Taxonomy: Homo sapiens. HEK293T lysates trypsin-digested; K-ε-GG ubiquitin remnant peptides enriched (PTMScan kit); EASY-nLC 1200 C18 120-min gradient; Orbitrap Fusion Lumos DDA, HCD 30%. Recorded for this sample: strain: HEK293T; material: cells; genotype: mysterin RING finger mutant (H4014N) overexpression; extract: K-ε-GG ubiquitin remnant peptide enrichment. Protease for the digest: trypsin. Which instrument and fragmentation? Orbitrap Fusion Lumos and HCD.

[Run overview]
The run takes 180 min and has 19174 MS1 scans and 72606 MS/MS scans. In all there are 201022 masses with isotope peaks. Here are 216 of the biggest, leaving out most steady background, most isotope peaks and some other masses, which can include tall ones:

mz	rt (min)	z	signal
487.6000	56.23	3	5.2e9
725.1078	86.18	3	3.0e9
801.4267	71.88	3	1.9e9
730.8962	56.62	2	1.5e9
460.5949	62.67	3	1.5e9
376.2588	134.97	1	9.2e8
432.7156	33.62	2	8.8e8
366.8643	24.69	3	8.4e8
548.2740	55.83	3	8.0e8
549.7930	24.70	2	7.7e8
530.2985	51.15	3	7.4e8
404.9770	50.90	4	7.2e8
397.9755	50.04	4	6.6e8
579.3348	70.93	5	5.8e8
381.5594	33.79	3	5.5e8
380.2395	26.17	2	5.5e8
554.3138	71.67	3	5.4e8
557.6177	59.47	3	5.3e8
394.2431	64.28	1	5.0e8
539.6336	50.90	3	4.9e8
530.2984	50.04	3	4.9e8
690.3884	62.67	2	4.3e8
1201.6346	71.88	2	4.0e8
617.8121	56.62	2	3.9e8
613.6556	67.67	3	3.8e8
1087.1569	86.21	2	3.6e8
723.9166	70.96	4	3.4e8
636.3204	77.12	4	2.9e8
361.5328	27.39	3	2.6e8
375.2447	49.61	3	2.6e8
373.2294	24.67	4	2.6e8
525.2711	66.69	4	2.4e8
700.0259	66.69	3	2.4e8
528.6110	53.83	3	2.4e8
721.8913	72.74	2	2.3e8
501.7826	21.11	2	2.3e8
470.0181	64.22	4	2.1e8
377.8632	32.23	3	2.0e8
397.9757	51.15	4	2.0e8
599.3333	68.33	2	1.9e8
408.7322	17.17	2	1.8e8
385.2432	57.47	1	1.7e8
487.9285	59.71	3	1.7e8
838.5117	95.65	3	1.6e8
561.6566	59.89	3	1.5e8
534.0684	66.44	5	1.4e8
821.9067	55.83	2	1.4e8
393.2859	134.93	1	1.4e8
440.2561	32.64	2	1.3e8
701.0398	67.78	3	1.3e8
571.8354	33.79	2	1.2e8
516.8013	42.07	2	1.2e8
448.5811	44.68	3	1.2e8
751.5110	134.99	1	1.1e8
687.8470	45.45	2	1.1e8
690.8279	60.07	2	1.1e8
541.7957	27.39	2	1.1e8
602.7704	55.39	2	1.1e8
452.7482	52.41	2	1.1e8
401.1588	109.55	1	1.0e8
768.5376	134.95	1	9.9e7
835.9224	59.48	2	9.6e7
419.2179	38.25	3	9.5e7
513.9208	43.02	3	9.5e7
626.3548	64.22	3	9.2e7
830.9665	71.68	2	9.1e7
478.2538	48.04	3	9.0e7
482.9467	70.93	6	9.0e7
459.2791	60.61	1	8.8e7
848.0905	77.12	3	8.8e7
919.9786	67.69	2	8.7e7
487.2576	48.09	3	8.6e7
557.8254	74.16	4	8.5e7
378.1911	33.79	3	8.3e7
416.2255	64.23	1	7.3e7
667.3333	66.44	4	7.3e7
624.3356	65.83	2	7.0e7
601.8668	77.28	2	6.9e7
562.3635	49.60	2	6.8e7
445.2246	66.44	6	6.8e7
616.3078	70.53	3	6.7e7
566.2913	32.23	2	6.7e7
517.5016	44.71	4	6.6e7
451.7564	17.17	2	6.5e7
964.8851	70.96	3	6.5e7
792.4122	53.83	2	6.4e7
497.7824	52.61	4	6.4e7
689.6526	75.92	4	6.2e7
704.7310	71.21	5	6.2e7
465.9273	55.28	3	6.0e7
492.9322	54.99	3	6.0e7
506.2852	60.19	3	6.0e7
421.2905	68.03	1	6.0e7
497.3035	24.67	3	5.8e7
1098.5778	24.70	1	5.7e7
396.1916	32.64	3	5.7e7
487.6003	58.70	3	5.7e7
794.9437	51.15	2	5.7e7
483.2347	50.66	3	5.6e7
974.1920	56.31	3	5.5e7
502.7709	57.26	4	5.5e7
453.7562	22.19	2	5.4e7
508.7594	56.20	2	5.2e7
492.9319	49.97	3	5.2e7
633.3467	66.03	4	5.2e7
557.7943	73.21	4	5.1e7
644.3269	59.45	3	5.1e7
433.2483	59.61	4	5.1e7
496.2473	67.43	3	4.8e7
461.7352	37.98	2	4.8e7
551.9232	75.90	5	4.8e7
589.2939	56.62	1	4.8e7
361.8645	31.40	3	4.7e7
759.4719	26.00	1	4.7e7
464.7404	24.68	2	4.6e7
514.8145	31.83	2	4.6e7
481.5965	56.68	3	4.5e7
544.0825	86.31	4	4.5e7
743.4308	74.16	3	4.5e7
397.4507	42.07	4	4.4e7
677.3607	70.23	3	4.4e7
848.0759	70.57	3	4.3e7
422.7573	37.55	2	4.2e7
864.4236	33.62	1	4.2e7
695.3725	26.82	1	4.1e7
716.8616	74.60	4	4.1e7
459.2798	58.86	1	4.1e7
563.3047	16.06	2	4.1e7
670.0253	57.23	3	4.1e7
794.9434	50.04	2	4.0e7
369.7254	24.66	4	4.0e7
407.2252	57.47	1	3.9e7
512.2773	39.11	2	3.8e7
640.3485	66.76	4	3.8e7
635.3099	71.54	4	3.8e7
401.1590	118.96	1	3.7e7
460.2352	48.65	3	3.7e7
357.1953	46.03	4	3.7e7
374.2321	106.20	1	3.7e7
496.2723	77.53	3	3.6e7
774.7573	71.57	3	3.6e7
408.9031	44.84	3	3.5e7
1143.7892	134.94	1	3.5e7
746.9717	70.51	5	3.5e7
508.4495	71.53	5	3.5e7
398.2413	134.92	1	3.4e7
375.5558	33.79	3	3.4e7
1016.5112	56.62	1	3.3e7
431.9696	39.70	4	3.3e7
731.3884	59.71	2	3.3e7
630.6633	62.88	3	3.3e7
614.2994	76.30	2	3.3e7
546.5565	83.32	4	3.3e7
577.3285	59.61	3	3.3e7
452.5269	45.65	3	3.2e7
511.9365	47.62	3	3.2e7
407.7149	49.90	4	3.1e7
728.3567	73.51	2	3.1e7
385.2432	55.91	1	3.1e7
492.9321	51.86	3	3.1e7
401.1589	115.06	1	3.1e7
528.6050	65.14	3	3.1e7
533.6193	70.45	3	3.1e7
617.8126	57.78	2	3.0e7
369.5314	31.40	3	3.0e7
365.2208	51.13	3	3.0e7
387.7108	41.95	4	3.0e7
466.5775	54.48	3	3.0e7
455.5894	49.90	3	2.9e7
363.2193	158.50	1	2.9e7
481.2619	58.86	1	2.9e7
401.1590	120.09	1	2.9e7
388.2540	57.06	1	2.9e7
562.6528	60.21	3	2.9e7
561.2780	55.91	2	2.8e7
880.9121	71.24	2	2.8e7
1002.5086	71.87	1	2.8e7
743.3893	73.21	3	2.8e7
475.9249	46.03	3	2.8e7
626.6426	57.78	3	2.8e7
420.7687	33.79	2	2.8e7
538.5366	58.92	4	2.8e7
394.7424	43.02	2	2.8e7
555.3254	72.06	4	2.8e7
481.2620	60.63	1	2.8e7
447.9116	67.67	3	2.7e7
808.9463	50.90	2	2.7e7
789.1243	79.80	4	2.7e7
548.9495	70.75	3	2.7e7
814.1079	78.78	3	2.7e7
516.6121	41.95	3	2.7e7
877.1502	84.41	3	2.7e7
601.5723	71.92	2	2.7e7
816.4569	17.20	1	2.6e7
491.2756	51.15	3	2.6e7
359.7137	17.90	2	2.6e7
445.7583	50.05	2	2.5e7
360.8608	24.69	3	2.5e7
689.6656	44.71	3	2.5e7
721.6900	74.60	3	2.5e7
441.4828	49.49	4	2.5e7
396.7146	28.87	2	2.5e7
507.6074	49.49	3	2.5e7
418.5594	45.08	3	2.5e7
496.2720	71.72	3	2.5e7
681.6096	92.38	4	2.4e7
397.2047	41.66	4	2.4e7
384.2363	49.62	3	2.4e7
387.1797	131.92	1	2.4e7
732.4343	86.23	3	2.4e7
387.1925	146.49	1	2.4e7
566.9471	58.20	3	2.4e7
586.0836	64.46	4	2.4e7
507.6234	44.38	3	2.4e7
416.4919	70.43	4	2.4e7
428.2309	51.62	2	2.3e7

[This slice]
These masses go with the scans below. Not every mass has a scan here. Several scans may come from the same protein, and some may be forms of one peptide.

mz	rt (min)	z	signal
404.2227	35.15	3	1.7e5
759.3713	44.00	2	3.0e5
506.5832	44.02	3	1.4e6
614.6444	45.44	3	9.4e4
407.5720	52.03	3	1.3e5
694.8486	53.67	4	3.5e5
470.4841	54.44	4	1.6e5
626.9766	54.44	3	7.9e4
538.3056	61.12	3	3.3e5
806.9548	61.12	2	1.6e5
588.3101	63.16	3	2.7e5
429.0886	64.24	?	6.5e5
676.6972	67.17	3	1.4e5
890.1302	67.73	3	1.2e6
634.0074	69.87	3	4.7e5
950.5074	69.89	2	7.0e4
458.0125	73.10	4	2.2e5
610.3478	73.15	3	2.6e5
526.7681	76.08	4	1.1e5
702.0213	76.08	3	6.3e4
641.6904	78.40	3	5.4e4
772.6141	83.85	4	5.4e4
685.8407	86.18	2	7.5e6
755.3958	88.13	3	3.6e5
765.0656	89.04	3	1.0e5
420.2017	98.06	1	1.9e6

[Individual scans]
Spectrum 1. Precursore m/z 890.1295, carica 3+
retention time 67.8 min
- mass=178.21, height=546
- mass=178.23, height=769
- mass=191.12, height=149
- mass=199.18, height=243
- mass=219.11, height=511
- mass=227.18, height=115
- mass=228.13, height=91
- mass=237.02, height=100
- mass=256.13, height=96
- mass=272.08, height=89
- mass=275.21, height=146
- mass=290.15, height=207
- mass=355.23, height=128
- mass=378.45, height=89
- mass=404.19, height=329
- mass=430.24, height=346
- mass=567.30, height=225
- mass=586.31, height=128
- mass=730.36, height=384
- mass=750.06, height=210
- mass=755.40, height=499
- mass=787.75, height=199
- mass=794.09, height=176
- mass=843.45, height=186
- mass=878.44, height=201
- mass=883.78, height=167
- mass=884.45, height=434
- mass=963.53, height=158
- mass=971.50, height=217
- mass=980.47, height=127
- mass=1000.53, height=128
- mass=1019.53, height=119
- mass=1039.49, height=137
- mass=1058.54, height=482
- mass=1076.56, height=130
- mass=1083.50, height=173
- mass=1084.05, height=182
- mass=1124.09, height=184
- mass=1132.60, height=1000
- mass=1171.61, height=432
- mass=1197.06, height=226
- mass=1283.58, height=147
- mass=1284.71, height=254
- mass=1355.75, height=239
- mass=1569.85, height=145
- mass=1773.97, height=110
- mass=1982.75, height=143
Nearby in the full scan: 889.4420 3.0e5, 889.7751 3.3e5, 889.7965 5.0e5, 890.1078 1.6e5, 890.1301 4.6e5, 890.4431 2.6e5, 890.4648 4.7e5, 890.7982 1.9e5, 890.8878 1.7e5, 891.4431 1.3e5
Ion assignments: no assignments
First choice: unassigned

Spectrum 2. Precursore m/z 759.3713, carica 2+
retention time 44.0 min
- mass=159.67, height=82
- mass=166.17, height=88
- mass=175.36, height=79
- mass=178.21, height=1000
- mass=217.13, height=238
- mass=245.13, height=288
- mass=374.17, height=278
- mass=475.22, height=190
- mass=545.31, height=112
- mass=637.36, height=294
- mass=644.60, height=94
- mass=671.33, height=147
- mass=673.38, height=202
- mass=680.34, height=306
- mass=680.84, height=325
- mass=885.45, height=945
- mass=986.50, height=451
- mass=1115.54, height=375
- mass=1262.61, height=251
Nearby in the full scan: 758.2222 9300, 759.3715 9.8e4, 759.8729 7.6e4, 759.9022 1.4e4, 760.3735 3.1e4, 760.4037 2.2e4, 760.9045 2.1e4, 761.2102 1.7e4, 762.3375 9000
Ion assignments: 545.31 (y4), 673.38 (y5 +Q), 885.45 (y7 +PD), 986.50 (y8 +T), 1115.54 (y9 +E), 1262.61 (y10 +F), 680.34 (y11^2 +P), 671.33 (y11-H2O^2), 217.13 (internal-PF-CO), 245.13 (internal-PF), 374.17 (internal-PFE), 475.22 (internal-TPFE), 680.84 (y11^2+i)
First choice: GTPFETPDQGK(+114.04)AR, 0.99
Protein: ORM1-like protein 1 (ORMDL1, Q9P0S3) (or a close relative)

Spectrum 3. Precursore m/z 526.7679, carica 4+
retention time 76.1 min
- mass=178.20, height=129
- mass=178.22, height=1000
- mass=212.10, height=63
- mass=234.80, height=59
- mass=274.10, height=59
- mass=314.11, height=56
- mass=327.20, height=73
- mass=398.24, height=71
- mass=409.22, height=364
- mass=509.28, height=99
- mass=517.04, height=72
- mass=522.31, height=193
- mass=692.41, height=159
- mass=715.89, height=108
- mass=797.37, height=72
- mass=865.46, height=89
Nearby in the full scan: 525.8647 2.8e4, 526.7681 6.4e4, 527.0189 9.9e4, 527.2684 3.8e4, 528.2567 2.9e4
Ion assignments: 409.22 (y3 +FSR), 522.31 (y4 +I), 692.41 (y6 +GI), 715.89 (y11^2), 865.46 (y14^2 +ADL), 274.10 (internal-SDA)
First choice: ATSDADLK(+114.04)EHMVGIIFSR, 0.90
Protein: E3 ubiquitin-protein ligase MYCBP2 (MYCBP2, O75592)

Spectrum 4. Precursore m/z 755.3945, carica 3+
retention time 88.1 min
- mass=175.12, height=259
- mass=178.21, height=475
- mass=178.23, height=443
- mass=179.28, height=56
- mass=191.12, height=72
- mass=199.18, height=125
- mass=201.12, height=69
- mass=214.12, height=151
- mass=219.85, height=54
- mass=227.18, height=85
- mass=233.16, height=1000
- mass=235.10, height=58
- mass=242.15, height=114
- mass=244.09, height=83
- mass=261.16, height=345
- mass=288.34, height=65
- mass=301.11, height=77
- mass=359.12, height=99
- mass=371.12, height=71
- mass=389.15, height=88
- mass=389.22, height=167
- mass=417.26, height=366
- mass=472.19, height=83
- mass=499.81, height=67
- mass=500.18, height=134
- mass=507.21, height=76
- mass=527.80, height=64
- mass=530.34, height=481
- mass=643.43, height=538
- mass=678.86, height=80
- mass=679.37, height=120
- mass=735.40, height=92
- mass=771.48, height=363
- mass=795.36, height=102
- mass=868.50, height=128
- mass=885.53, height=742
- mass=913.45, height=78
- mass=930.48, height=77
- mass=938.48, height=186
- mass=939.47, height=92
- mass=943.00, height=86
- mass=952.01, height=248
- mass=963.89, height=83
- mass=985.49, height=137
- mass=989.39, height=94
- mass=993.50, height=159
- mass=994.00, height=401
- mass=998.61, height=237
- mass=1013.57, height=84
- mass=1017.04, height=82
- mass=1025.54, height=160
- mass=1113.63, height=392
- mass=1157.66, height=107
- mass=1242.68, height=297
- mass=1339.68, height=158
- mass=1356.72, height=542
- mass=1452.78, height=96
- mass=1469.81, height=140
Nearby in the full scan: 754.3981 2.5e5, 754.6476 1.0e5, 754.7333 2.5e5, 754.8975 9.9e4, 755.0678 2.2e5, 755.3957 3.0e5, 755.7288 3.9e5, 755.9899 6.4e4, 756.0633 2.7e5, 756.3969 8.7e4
Ion assignments: 175.12 (y1 +R), 417.26 (y2 +K(+114.04)), 530.34 (y3 +I), 643.43 (y4 +L), 771.48 (y5 +Q), 885.53 (y6 +N), 998.61 (y7 +L), 499.81 (y7^2), 1113.63 (y8 +D), 1242.68 (y9 +E), 1356.72 (y10 +N), 678.86 (y10^2), 1469.81 (y11 +L), 735.40 (y11^2), 938.48 (y15^2), 261.16 (b2 +FL), 389.22 (b3 +Q), 795.36 (b7), 868.50 (y6-NH3), 1339.68 (y10-NH3), 1452.78 (y11-NH3), 993.50 (y16-H2O^2), 994.00 (y16-NH3^2), 233.16 (a2), 199.18 (internal-LI-CO), 227.18 (internal-LI), 242.15 (internal-LQ), 244.09 (internal-NE), 359.12 (internal-NED), 679.37 (y10^2+i)
First choice: FLQGDSFLNEDLNQLIK(+114.04)R, 0.99
Protein: Nucleolar complex protein 3 homolog (NOC3L, Q8WTT2)

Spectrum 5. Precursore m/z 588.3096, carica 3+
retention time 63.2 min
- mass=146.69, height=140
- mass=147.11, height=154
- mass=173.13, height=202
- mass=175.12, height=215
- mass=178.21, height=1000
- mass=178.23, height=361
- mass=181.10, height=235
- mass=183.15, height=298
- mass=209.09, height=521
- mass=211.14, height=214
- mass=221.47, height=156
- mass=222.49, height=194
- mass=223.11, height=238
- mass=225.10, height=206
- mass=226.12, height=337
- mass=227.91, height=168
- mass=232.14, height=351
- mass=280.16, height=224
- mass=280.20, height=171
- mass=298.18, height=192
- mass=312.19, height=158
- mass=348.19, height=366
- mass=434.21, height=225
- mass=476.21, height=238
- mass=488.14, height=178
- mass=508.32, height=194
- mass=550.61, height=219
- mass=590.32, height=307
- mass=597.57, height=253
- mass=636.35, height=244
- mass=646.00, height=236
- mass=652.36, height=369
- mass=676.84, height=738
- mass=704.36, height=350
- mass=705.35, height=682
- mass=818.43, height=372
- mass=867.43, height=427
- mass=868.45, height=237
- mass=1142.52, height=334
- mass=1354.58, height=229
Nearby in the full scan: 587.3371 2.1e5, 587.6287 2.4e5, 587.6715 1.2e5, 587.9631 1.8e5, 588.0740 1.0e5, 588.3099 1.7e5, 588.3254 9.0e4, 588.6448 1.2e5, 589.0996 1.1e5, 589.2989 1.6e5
Ion assignments: 147.11 (y1 +K), 348.19 (y4 +SGG), 590.32 (y5 +K(+114.04)), 704.36 (y6 +N), 867.43 (y7 +Y), 434.21 (y7^2), 1142.52 (y10 +SGM), 676.84 (y12^2 +PL), 550.61 (y15^3 +PTV), 211.14 (b2 +LP), 312.19 (b3 +T), 508.32 (b5 +VP), 183.15 (a2), 280.16 (internal-PTV-H2O), 298.18 (internal-PTV)
First choice: LPTVPLSGMYNK(+114.04)SGGK, 0.99
Protein: Ubiquitin domain-containing protein UBFD1 (UBFD1, O14562)

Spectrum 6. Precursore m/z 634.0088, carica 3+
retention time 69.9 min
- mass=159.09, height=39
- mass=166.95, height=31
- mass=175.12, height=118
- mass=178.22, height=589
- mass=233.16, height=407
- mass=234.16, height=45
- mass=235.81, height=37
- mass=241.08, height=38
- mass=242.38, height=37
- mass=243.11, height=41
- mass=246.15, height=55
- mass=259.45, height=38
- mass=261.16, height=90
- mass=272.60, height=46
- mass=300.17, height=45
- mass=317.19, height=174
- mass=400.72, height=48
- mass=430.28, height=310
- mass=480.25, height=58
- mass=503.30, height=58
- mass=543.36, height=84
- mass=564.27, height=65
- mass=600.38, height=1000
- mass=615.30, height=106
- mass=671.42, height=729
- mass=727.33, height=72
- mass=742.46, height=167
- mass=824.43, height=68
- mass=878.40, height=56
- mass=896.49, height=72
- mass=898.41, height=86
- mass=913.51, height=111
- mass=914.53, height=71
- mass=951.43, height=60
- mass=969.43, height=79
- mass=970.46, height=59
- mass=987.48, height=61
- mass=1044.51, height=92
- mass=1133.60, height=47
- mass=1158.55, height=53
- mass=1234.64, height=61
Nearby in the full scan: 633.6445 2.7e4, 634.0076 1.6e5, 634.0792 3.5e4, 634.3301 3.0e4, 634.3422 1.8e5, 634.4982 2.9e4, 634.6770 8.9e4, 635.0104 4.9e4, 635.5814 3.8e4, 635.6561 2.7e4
Ion assignments: 175.12 (y1 +R), 246.15 (y2 +A), 317.19 (y3 +A), 430.28 (y4 +L), 543.36 (y5 +L), 600.38 (y6 +G), 671.42 (y7 +A), 742.46 (y8 +A), 913.51 (y10 +GN), 1133.60 (y12 +GY), 1234.64 (y13 +T), 261.16 (b2 +FI), 503.30 (b3 +K(+114.04)), 824.43 (b6 +YTG), 987.48 (b7 +Y), 1044.51 (b8 +G), 1158.55 (b9 +N), 615.30 (b10^2 +A), 300.17 (y3-NH3), 896.49 (y10-NH3), 970.46 (b7-NH3), 233.16 (a2), 243.11 (internal-GNA)
First choice: FIK(+114.04)YTGYGNAAGLLAAR, 0.99
Protein: Chaperone Ric-8A (RIC8A, Q9NPQ8)

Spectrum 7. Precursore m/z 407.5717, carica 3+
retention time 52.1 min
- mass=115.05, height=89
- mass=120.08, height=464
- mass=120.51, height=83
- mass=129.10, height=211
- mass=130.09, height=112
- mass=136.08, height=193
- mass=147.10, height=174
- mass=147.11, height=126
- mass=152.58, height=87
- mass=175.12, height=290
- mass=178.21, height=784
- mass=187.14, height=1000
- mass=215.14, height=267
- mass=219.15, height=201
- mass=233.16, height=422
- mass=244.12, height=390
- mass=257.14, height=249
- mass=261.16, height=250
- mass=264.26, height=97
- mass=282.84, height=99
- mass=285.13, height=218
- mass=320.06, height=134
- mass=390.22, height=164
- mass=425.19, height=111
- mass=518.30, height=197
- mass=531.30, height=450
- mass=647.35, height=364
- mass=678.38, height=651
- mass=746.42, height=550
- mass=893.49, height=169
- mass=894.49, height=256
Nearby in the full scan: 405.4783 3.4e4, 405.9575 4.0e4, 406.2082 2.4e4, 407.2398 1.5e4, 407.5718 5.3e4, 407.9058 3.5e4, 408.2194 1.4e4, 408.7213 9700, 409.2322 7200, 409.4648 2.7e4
Ion assignments: 175.12 (y1 +R), 518.30 (y3 +TK(+114.04)), 647.35 (y4 +E), 746.42 (y5 +V), 893.49 (y6 +F), 215.14 (b2 +TI), 187.14 (a2), 120.08 (immonium F)
First choice: TIIFVETK(+114.04)R, 0.98
Protein: Probable ATP-dependent RNA helicase DDX17 (DDX17, Q92841)

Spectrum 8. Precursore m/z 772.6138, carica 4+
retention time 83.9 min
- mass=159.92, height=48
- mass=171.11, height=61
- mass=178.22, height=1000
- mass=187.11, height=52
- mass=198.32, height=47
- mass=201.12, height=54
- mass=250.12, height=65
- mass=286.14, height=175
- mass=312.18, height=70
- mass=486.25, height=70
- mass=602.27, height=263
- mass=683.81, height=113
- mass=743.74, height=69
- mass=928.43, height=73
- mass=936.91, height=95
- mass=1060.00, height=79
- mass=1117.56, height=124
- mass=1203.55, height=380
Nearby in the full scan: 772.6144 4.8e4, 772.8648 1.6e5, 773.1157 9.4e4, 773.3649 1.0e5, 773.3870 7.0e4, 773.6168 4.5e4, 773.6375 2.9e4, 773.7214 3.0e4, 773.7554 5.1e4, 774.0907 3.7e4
Ion assignments: 312.18 (y2 +HR), 1203.55 (y10), 602.27 (y10^2), 683.81 (y11^2 +Y), 171.11 (b2 +GL), 286.14 (b3 +D), 1117.56 (b9)
First choice: GLDVEDVK(+114.04)FVINYDYPNSSEDYVHR, 0.90
Protein: Probable ATP-dependent RNA helicase DDX17 (DDX17, Q92841)

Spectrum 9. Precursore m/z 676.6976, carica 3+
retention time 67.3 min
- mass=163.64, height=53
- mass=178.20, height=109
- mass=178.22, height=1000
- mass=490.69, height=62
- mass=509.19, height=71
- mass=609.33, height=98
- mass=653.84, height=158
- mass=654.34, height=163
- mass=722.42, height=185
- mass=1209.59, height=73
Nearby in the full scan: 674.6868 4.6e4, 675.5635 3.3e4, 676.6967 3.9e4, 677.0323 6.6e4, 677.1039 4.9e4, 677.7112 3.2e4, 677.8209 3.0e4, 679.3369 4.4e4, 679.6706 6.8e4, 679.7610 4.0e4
Ion assignments: 1209.59 (y9), 653.84 (y10^2 +P), 609.33 (b6), 722.42 (b7 +L), 654.34 (y10^2+i)
First choice: IHSITGLPPAMQK(+114.04)VMYK, 0.50; IHSITGLPPAMQKVMYK(+114.04), 0.10
Too few site-determining ions to place the modification firmly.
Protein: Ubiquitin domain-containing protein UBFD1 (UBFD1, O14562), if the peptide is right

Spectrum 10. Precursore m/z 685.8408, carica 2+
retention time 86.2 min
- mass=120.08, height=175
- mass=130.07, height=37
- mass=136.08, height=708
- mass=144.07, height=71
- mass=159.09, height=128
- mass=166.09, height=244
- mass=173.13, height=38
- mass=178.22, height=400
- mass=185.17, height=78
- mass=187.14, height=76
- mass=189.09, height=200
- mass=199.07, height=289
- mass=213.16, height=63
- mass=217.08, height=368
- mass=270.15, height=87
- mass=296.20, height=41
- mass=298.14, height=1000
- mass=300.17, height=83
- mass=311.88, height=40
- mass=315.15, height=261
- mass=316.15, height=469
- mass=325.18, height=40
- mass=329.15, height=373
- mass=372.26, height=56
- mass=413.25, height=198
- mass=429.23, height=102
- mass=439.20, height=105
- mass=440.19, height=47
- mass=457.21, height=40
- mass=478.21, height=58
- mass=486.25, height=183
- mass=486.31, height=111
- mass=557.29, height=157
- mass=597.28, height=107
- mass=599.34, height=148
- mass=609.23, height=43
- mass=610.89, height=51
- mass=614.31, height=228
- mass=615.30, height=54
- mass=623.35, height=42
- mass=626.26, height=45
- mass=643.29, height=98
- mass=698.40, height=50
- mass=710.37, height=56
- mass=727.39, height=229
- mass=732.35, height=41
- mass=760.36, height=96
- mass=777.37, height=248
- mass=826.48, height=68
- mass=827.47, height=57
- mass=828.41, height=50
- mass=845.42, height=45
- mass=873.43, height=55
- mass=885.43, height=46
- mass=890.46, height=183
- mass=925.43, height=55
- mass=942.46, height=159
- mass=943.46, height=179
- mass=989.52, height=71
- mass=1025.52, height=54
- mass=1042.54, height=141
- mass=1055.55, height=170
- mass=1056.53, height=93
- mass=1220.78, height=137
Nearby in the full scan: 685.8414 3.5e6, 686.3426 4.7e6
Ion assignments: 166.09 (y1 +F), 329.15 (y2 +Y), 457.21 (y3 +Q), 643.29 (y4 +W), 885.43 (y5 +K(+114.04)), 942.46 (y6 +G), 1055.55 (y7 +L), 217.08 (b2 +DT), 316.15 (b3 +V), 429.23 (b4 +L), 486.25 (b5 +G), 1042.54 (b8 +K(+114.04)WQ), 439.20 (y3-H2O), 626.26 (y4-NH3), 925.43 (y6-NH3), 199.07 (b2-H2O), 298.14 (b3-H2O), 710.37 (b6-H2O), 1025.52 (b8-NH3), 189.09 (a2), 185.17 (internal-VL-CO), 213.16 (internal-VL), 300.17 (internal-GK(+114.04)), 315.15 (internal-WQ), 413.25 (internal-LGK(+114.04)), 478.21 (internal-WQY), 557.29 (internal-K(+114.04)WQ), 599.34 (internal-LGK(+114.04)W), 614.31 (internal-GK(+114.04)WQ), 120.08 (immonium F), 136.08 (immonium Y), 159.09 (immonium W), 943.46 (y6+i)
First choice: DTVLGK(+114.04)WQYF, 0.99
Protein: Ubiquitin domain-containing protein UBFD1 (UBFD1, O14562)

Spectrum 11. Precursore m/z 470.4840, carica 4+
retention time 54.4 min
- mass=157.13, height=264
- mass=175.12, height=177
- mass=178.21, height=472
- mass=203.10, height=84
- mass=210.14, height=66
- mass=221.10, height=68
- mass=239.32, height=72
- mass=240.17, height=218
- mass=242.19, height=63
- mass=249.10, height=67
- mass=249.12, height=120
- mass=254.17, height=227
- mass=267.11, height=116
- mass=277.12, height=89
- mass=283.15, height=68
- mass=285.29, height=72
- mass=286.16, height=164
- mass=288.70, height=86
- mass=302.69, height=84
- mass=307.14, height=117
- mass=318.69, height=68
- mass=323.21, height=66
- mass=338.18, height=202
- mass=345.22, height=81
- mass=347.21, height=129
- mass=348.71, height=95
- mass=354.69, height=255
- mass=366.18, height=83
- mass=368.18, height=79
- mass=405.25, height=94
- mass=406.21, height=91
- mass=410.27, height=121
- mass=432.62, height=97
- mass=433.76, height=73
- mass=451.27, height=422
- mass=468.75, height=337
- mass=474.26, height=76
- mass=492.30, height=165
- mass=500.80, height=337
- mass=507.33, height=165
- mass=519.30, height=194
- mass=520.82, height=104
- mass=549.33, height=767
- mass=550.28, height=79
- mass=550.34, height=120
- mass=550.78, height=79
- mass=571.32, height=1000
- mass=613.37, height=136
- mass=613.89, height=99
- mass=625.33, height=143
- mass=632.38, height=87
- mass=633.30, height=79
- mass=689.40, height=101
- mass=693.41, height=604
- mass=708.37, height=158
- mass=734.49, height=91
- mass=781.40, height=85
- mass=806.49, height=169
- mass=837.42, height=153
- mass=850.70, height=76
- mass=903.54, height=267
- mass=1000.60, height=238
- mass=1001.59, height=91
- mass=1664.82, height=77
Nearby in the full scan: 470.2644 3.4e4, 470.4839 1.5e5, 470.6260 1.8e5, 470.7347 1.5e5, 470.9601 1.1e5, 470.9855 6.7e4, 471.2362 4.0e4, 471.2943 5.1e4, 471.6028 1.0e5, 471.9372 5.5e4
Ion assignments: 175.12 (y1 +R), 345.22 (y3 +VA), 474.26 (y4 +E), 571.32 (y5 +P), 286.16 (y5^2), 708.37 (y6 +H), 354.69 (y6^2), 837.42 (y7 +E), 468.75 (y8^2 +V), 550.28 (y9^2 +Y), 277.12 (b2 +FE), 633.30 (b4 +K(+114.04)N), 249.12 (a2), 366.18 (internal-VEH), 550.78 (y9^2+i)
First choice: FEK(+114.04)NFYVEHPEVAR, 0.99
Protein: Probable ATP-dependent RNA helicase DDX17 (DDX17, Q92841)

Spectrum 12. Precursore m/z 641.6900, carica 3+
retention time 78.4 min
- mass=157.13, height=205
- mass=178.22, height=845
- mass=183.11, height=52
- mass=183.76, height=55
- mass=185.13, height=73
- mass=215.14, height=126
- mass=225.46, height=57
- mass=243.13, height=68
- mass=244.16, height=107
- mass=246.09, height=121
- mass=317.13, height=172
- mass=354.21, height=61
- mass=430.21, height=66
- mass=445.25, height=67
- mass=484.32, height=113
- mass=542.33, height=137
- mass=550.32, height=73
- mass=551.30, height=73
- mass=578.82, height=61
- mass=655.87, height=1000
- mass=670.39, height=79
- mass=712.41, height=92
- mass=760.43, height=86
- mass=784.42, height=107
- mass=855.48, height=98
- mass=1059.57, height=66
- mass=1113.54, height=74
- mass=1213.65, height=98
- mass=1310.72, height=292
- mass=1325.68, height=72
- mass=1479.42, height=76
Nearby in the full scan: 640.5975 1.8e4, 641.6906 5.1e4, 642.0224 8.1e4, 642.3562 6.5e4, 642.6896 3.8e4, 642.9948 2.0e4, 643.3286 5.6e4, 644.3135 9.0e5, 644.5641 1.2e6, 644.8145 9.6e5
Ion assignments: 244.16 (y2 +PK), 542.33 (y5 +AIN), 670.39 (y6 +Q), 784.42 (y7 +N), 855.48 (y8 +A), 1113.54 (y10 +EE), 1325.68 (y12 +VL), 243.13 (b2 +EL), 215.14 (a2)
First choice: ELIK(+114.04)VLEEANQAINPK, 0.90
Protein: Probable ATP-dependent RNA helicase DDX17 (DDX17, Q92841)

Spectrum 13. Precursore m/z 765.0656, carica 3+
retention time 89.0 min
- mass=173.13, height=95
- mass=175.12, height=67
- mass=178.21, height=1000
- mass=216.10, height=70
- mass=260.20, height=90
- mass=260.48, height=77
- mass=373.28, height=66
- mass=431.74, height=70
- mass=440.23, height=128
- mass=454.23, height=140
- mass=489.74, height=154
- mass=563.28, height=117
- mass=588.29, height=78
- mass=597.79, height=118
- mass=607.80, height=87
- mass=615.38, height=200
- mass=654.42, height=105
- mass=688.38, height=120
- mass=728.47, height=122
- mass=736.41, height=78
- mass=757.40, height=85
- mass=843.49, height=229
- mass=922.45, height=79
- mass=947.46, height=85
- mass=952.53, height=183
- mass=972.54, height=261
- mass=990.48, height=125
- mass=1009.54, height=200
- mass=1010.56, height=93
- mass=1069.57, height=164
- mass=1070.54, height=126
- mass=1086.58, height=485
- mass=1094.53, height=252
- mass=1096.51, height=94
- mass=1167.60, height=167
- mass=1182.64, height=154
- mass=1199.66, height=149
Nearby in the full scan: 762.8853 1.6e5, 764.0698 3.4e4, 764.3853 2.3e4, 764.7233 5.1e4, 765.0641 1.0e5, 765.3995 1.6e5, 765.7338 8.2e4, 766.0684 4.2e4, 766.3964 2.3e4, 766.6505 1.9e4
Ion assignments: 260.20 (y2 +IK), 373.28 (y3 +L), 615.38 (y5 +NQ), 728.47 (y6 +L), 843.49 (y7 +D), 972.54 (y8 +E), 1086.58 (y9 +N), 1199.66 (y10 +L), 688.38 (b5), 947.46 (b8 +GDS), 1094.53 (b9 +F), 1182.64 (y10-NH3)
First choice: GK(+114.04)FLQGDSFLNEDLNQLIK, 0.99
Protein: Nucleolar complex protein 3 homolog (NOC3L, Q8WTT2)

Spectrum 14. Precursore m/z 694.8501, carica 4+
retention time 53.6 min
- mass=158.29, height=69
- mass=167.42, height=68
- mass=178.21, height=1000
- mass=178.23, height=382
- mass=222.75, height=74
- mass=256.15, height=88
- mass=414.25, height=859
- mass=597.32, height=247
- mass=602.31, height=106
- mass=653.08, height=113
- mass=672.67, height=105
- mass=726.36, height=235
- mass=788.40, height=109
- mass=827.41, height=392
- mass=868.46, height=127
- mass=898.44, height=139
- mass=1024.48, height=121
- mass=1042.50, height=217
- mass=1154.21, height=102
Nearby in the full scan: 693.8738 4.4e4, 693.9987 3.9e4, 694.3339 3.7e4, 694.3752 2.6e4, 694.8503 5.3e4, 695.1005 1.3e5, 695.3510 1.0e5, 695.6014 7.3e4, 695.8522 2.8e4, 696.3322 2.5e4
Ion assignments: no assignments
First choice: no reliable match

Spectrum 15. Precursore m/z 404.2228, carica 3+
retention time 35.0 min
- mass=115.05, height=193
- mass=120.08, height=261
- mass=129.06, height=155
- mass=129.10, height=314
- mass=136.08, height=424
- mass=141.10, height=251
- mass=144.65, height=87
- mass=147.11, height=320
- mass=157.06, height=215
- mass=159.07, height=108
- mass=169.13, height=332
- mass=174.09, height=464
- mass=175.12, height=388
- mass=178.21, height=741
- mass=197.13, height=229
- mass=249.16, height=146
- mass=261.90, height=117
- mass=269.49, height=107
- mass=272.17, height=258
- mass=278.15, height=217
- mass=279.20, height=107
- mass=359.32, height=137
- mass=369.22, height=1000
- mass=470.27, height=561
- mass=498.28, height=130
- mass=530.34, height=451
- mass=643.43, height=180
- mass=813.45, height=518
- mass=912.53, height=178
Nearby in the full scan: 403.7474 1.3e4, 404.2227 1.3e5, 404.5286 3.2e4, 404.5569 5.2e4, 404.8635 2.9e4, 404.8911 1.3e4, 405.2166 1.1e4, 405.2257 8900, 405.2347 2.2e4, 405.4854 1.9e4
Ion assignments: 175.12 (y1 +R), 272.17 (y2 +P), 369.22 (y3 +P), 470.27 (y4 +T), 813.45 (y6 +TK(+114.04)), 912.53 (y7 +V), 174.09 (a2)
First choice: NSPVTK(+114.04)TPPR, 0.99
Protein: Eukaryotic translation initiation factor 4E-binding protein 1 (EIF4EBP1, Q13541)

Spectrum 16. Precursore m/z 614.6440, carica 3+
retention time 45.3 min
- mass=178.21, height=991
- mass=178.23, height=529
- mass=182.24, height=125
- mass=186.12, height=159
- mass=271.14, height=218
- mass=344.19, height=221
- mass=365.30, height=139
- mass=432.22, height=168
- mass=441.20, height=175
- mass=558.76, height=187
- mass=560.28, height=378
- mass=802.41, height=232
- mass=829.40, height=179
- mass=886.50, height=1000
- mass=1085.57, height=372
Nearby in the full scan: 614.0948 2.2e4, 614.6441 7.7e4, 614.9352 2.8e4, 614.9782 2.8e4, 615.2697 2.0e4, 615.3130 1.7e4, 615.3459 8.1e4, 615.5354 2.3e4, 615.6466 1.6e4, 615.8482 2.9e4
Ion assignments: 432.22 (y3 +QER), 560.28 (y5 +GA), 802.41 (y6 +K(+114.04)), 1085.57 (y9 +PSV), 186.12 (b2 +GK), 441.20 (internal-PEDV)
First choice: GKPEDVMPSVK(+114.04)GAQER, 0.90
Protein: Ubiquitin domain-containing protein UBFD1 (UBFD1, O14562)

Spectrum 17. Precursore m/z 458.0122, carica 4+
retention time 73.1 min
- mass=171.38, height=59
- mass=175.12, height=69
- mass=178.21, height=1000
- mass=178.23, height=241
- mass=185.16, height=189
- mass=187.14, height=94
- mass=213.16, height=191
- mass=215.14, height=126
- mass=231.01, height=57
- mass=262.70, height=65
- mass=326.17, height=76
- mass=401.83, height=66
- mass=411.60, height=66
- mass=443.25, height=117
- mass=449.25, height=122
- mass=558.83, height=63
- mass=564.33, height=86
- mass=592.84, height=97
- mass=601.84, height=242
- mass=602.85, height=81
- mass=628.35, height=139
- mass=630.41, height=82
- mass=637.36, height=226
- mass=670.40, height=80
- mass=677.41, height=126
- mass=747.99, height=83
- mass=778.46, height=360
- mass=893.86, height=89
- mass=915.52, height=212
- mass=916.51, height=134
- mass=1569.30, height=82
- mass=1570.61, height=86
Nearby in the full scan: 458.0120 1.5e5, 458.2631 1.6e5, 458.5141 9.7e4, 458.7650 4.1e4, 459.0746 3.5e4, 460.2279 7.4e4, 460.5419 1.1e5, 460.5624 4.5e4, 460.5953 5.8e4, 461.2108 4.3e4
Ion assignments: 175.12 (y1 +R), 564.33 (y3 +K(+114.04)F), 677.41 (y4 +L), 778.46 (y5 +T), 915.52 (y6 +H), 601.84 (y9^2 +SSL), 637.36 (y10^2 +A), 213.16 (b2 +VL), 443.25 (b4 +ET), 449.25 (y6-H2O^2), 592.84 (y9-H2O^2), 628.35 (y10-H2O^2), 185.16 (a2), 187.14 (internal-TL-CO), 215.14 (internal-TL)
First choice: VLETLASSLHTLK(+114.04)FR, 0.99
Protein: Leucine-rich repeat-containing protein 41 (LRRC41, Q15345)

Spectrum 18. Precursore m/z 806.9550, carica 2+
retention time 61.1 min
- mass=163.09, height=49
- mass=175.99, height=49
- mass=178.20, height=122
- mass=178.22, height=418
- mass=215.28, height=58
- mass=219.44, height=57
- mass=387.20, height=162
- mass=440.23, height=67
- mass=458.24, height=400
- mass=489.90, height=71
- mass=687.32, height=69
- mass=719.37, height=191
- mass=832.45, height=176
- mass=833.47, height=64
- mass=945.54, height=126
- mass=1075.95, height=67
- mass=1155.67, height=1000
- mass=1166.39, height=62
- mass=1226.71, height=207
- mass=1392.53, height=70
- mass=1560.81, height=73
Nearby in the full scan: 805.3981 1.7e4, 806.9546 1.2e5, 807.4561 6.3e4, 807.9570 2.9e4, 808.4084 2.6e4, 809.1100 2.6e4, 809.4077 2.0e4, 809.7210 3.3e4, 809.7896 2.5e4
Ion assignments: 719.37 (y7), 832.45 (y8 +I), 945.54 (y9 +L), 1155.67 (y11 +PI), 1226.71 (y12 +A), 387.20 (b3 +SGK(+114.04)), 458.24 (b4 +A), 440.23 (b4-H2O)
First choice: SGK(+114.04)APILIATDVASR, 0.90
Protein: Probable ATP-dependent RNA helicase DDX17 (DDX17, Q92841)

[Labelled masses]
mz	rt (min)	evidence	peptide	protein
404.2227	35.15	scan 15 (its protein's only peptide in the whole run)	NSPVTK(+114.04)TPPR	EIF4EBP1 (rests on one peptide)
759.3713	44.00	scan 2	GTPFETPDQGK(+114.04)AR	ORMDL1 (or a close relative)
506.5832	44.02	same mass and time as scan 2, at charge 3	GTPFETPDQGK(+114.04)AR	ORMDL1 (or a close relative)
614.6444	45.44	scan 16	GKPEDVMPSVK(+114.04)GAQER	UBFD1
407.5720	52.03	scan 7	TIIFVETK(+114.04)R	DDX17
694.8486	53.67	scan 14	unlabelled	-
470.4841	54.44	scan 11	FEK(+114.04)NFYVEHPEVAR	DDX17
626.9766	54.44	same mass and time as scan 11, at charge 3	FEK(+114.04)NFYVEHPEVAR	DDX17
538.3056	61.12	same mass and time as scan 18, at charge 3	SGK(+114.04)APILIATDVASR	DDX17
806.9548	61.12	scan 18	SGK(+114.04)APILIATDVASR	DDX17
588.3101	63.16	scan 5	LPTVPLSGMYNK(+114.04)SGGK	UBFD1
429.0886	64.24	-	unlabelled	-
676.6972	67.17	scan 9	IHSITGLPPAMQK(+114.04)VMYK (uncertain)	UBFD1, if the peptide is right
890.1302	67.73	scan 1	unlabelled	-
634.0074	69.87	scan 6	FIK(+114.04)YTGYGNAAGLLAAR	RIC8A
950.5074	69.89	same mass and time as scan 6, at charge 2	FIK(+114.04)YTGYGNAAGLLAAR	RIC8A
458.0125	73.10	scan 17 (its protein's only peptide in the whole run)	VLETLASSLHTLK(+114.04)FR	LRRC41 (rests on one peptide)
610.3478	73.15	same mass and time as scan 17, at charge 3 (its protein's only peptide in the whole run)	VLETLASSLHTLK(+114.04)FR	LRRC41 (rests on one peptide)
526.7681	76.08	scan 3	ATSDADLK(+114.04)EHMVGIIFSR	MYCBP2
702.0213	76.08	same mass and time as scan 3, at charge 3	ATSDADLK(+114.04)EHMVGIIFSR	MYCBP2
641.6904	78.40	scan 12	ELIK(+114.04)VLEEANQAINPK	DDX17
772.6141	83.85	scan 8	GLDVEDVK(+114.04)FVINYDYPNSSEDYVHR	DDX17
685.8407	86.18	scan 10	DTVLGK(+114.04)WQYF	UBFD1
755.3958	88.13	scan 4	FLQGDSFLNEDLNQLIK(+114.04)R	NOC3L
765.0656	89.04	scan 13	GK(+114.04)FLQGDSFLNEDLNQLIK	NOC3L
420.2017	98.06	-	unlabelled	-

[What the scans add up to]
- Scans 4 and 13: 2 peptides of Nucleolar complex protein 3 homolog (NOC3L, Q8WTT2). These scans cover residues 759-778 of its 800 residues.
- Scans 5, 10 and 16: 3 peptides of Ubiquitin domain-containing protein UBFD1 (UBFD1, O14562). These scans cover residues 197-228 and 300-309 of its 309 residues. Scan 9 may belong here too.
- Scans 7, 8, 11, 12 and 18: 5 peptides of Probable ATP-dependent RNA helicase DDX17 (DDX17, Q92841). These scans cover residues 130-143, 421-429, 466-505 and 532-547 of its 729 residues.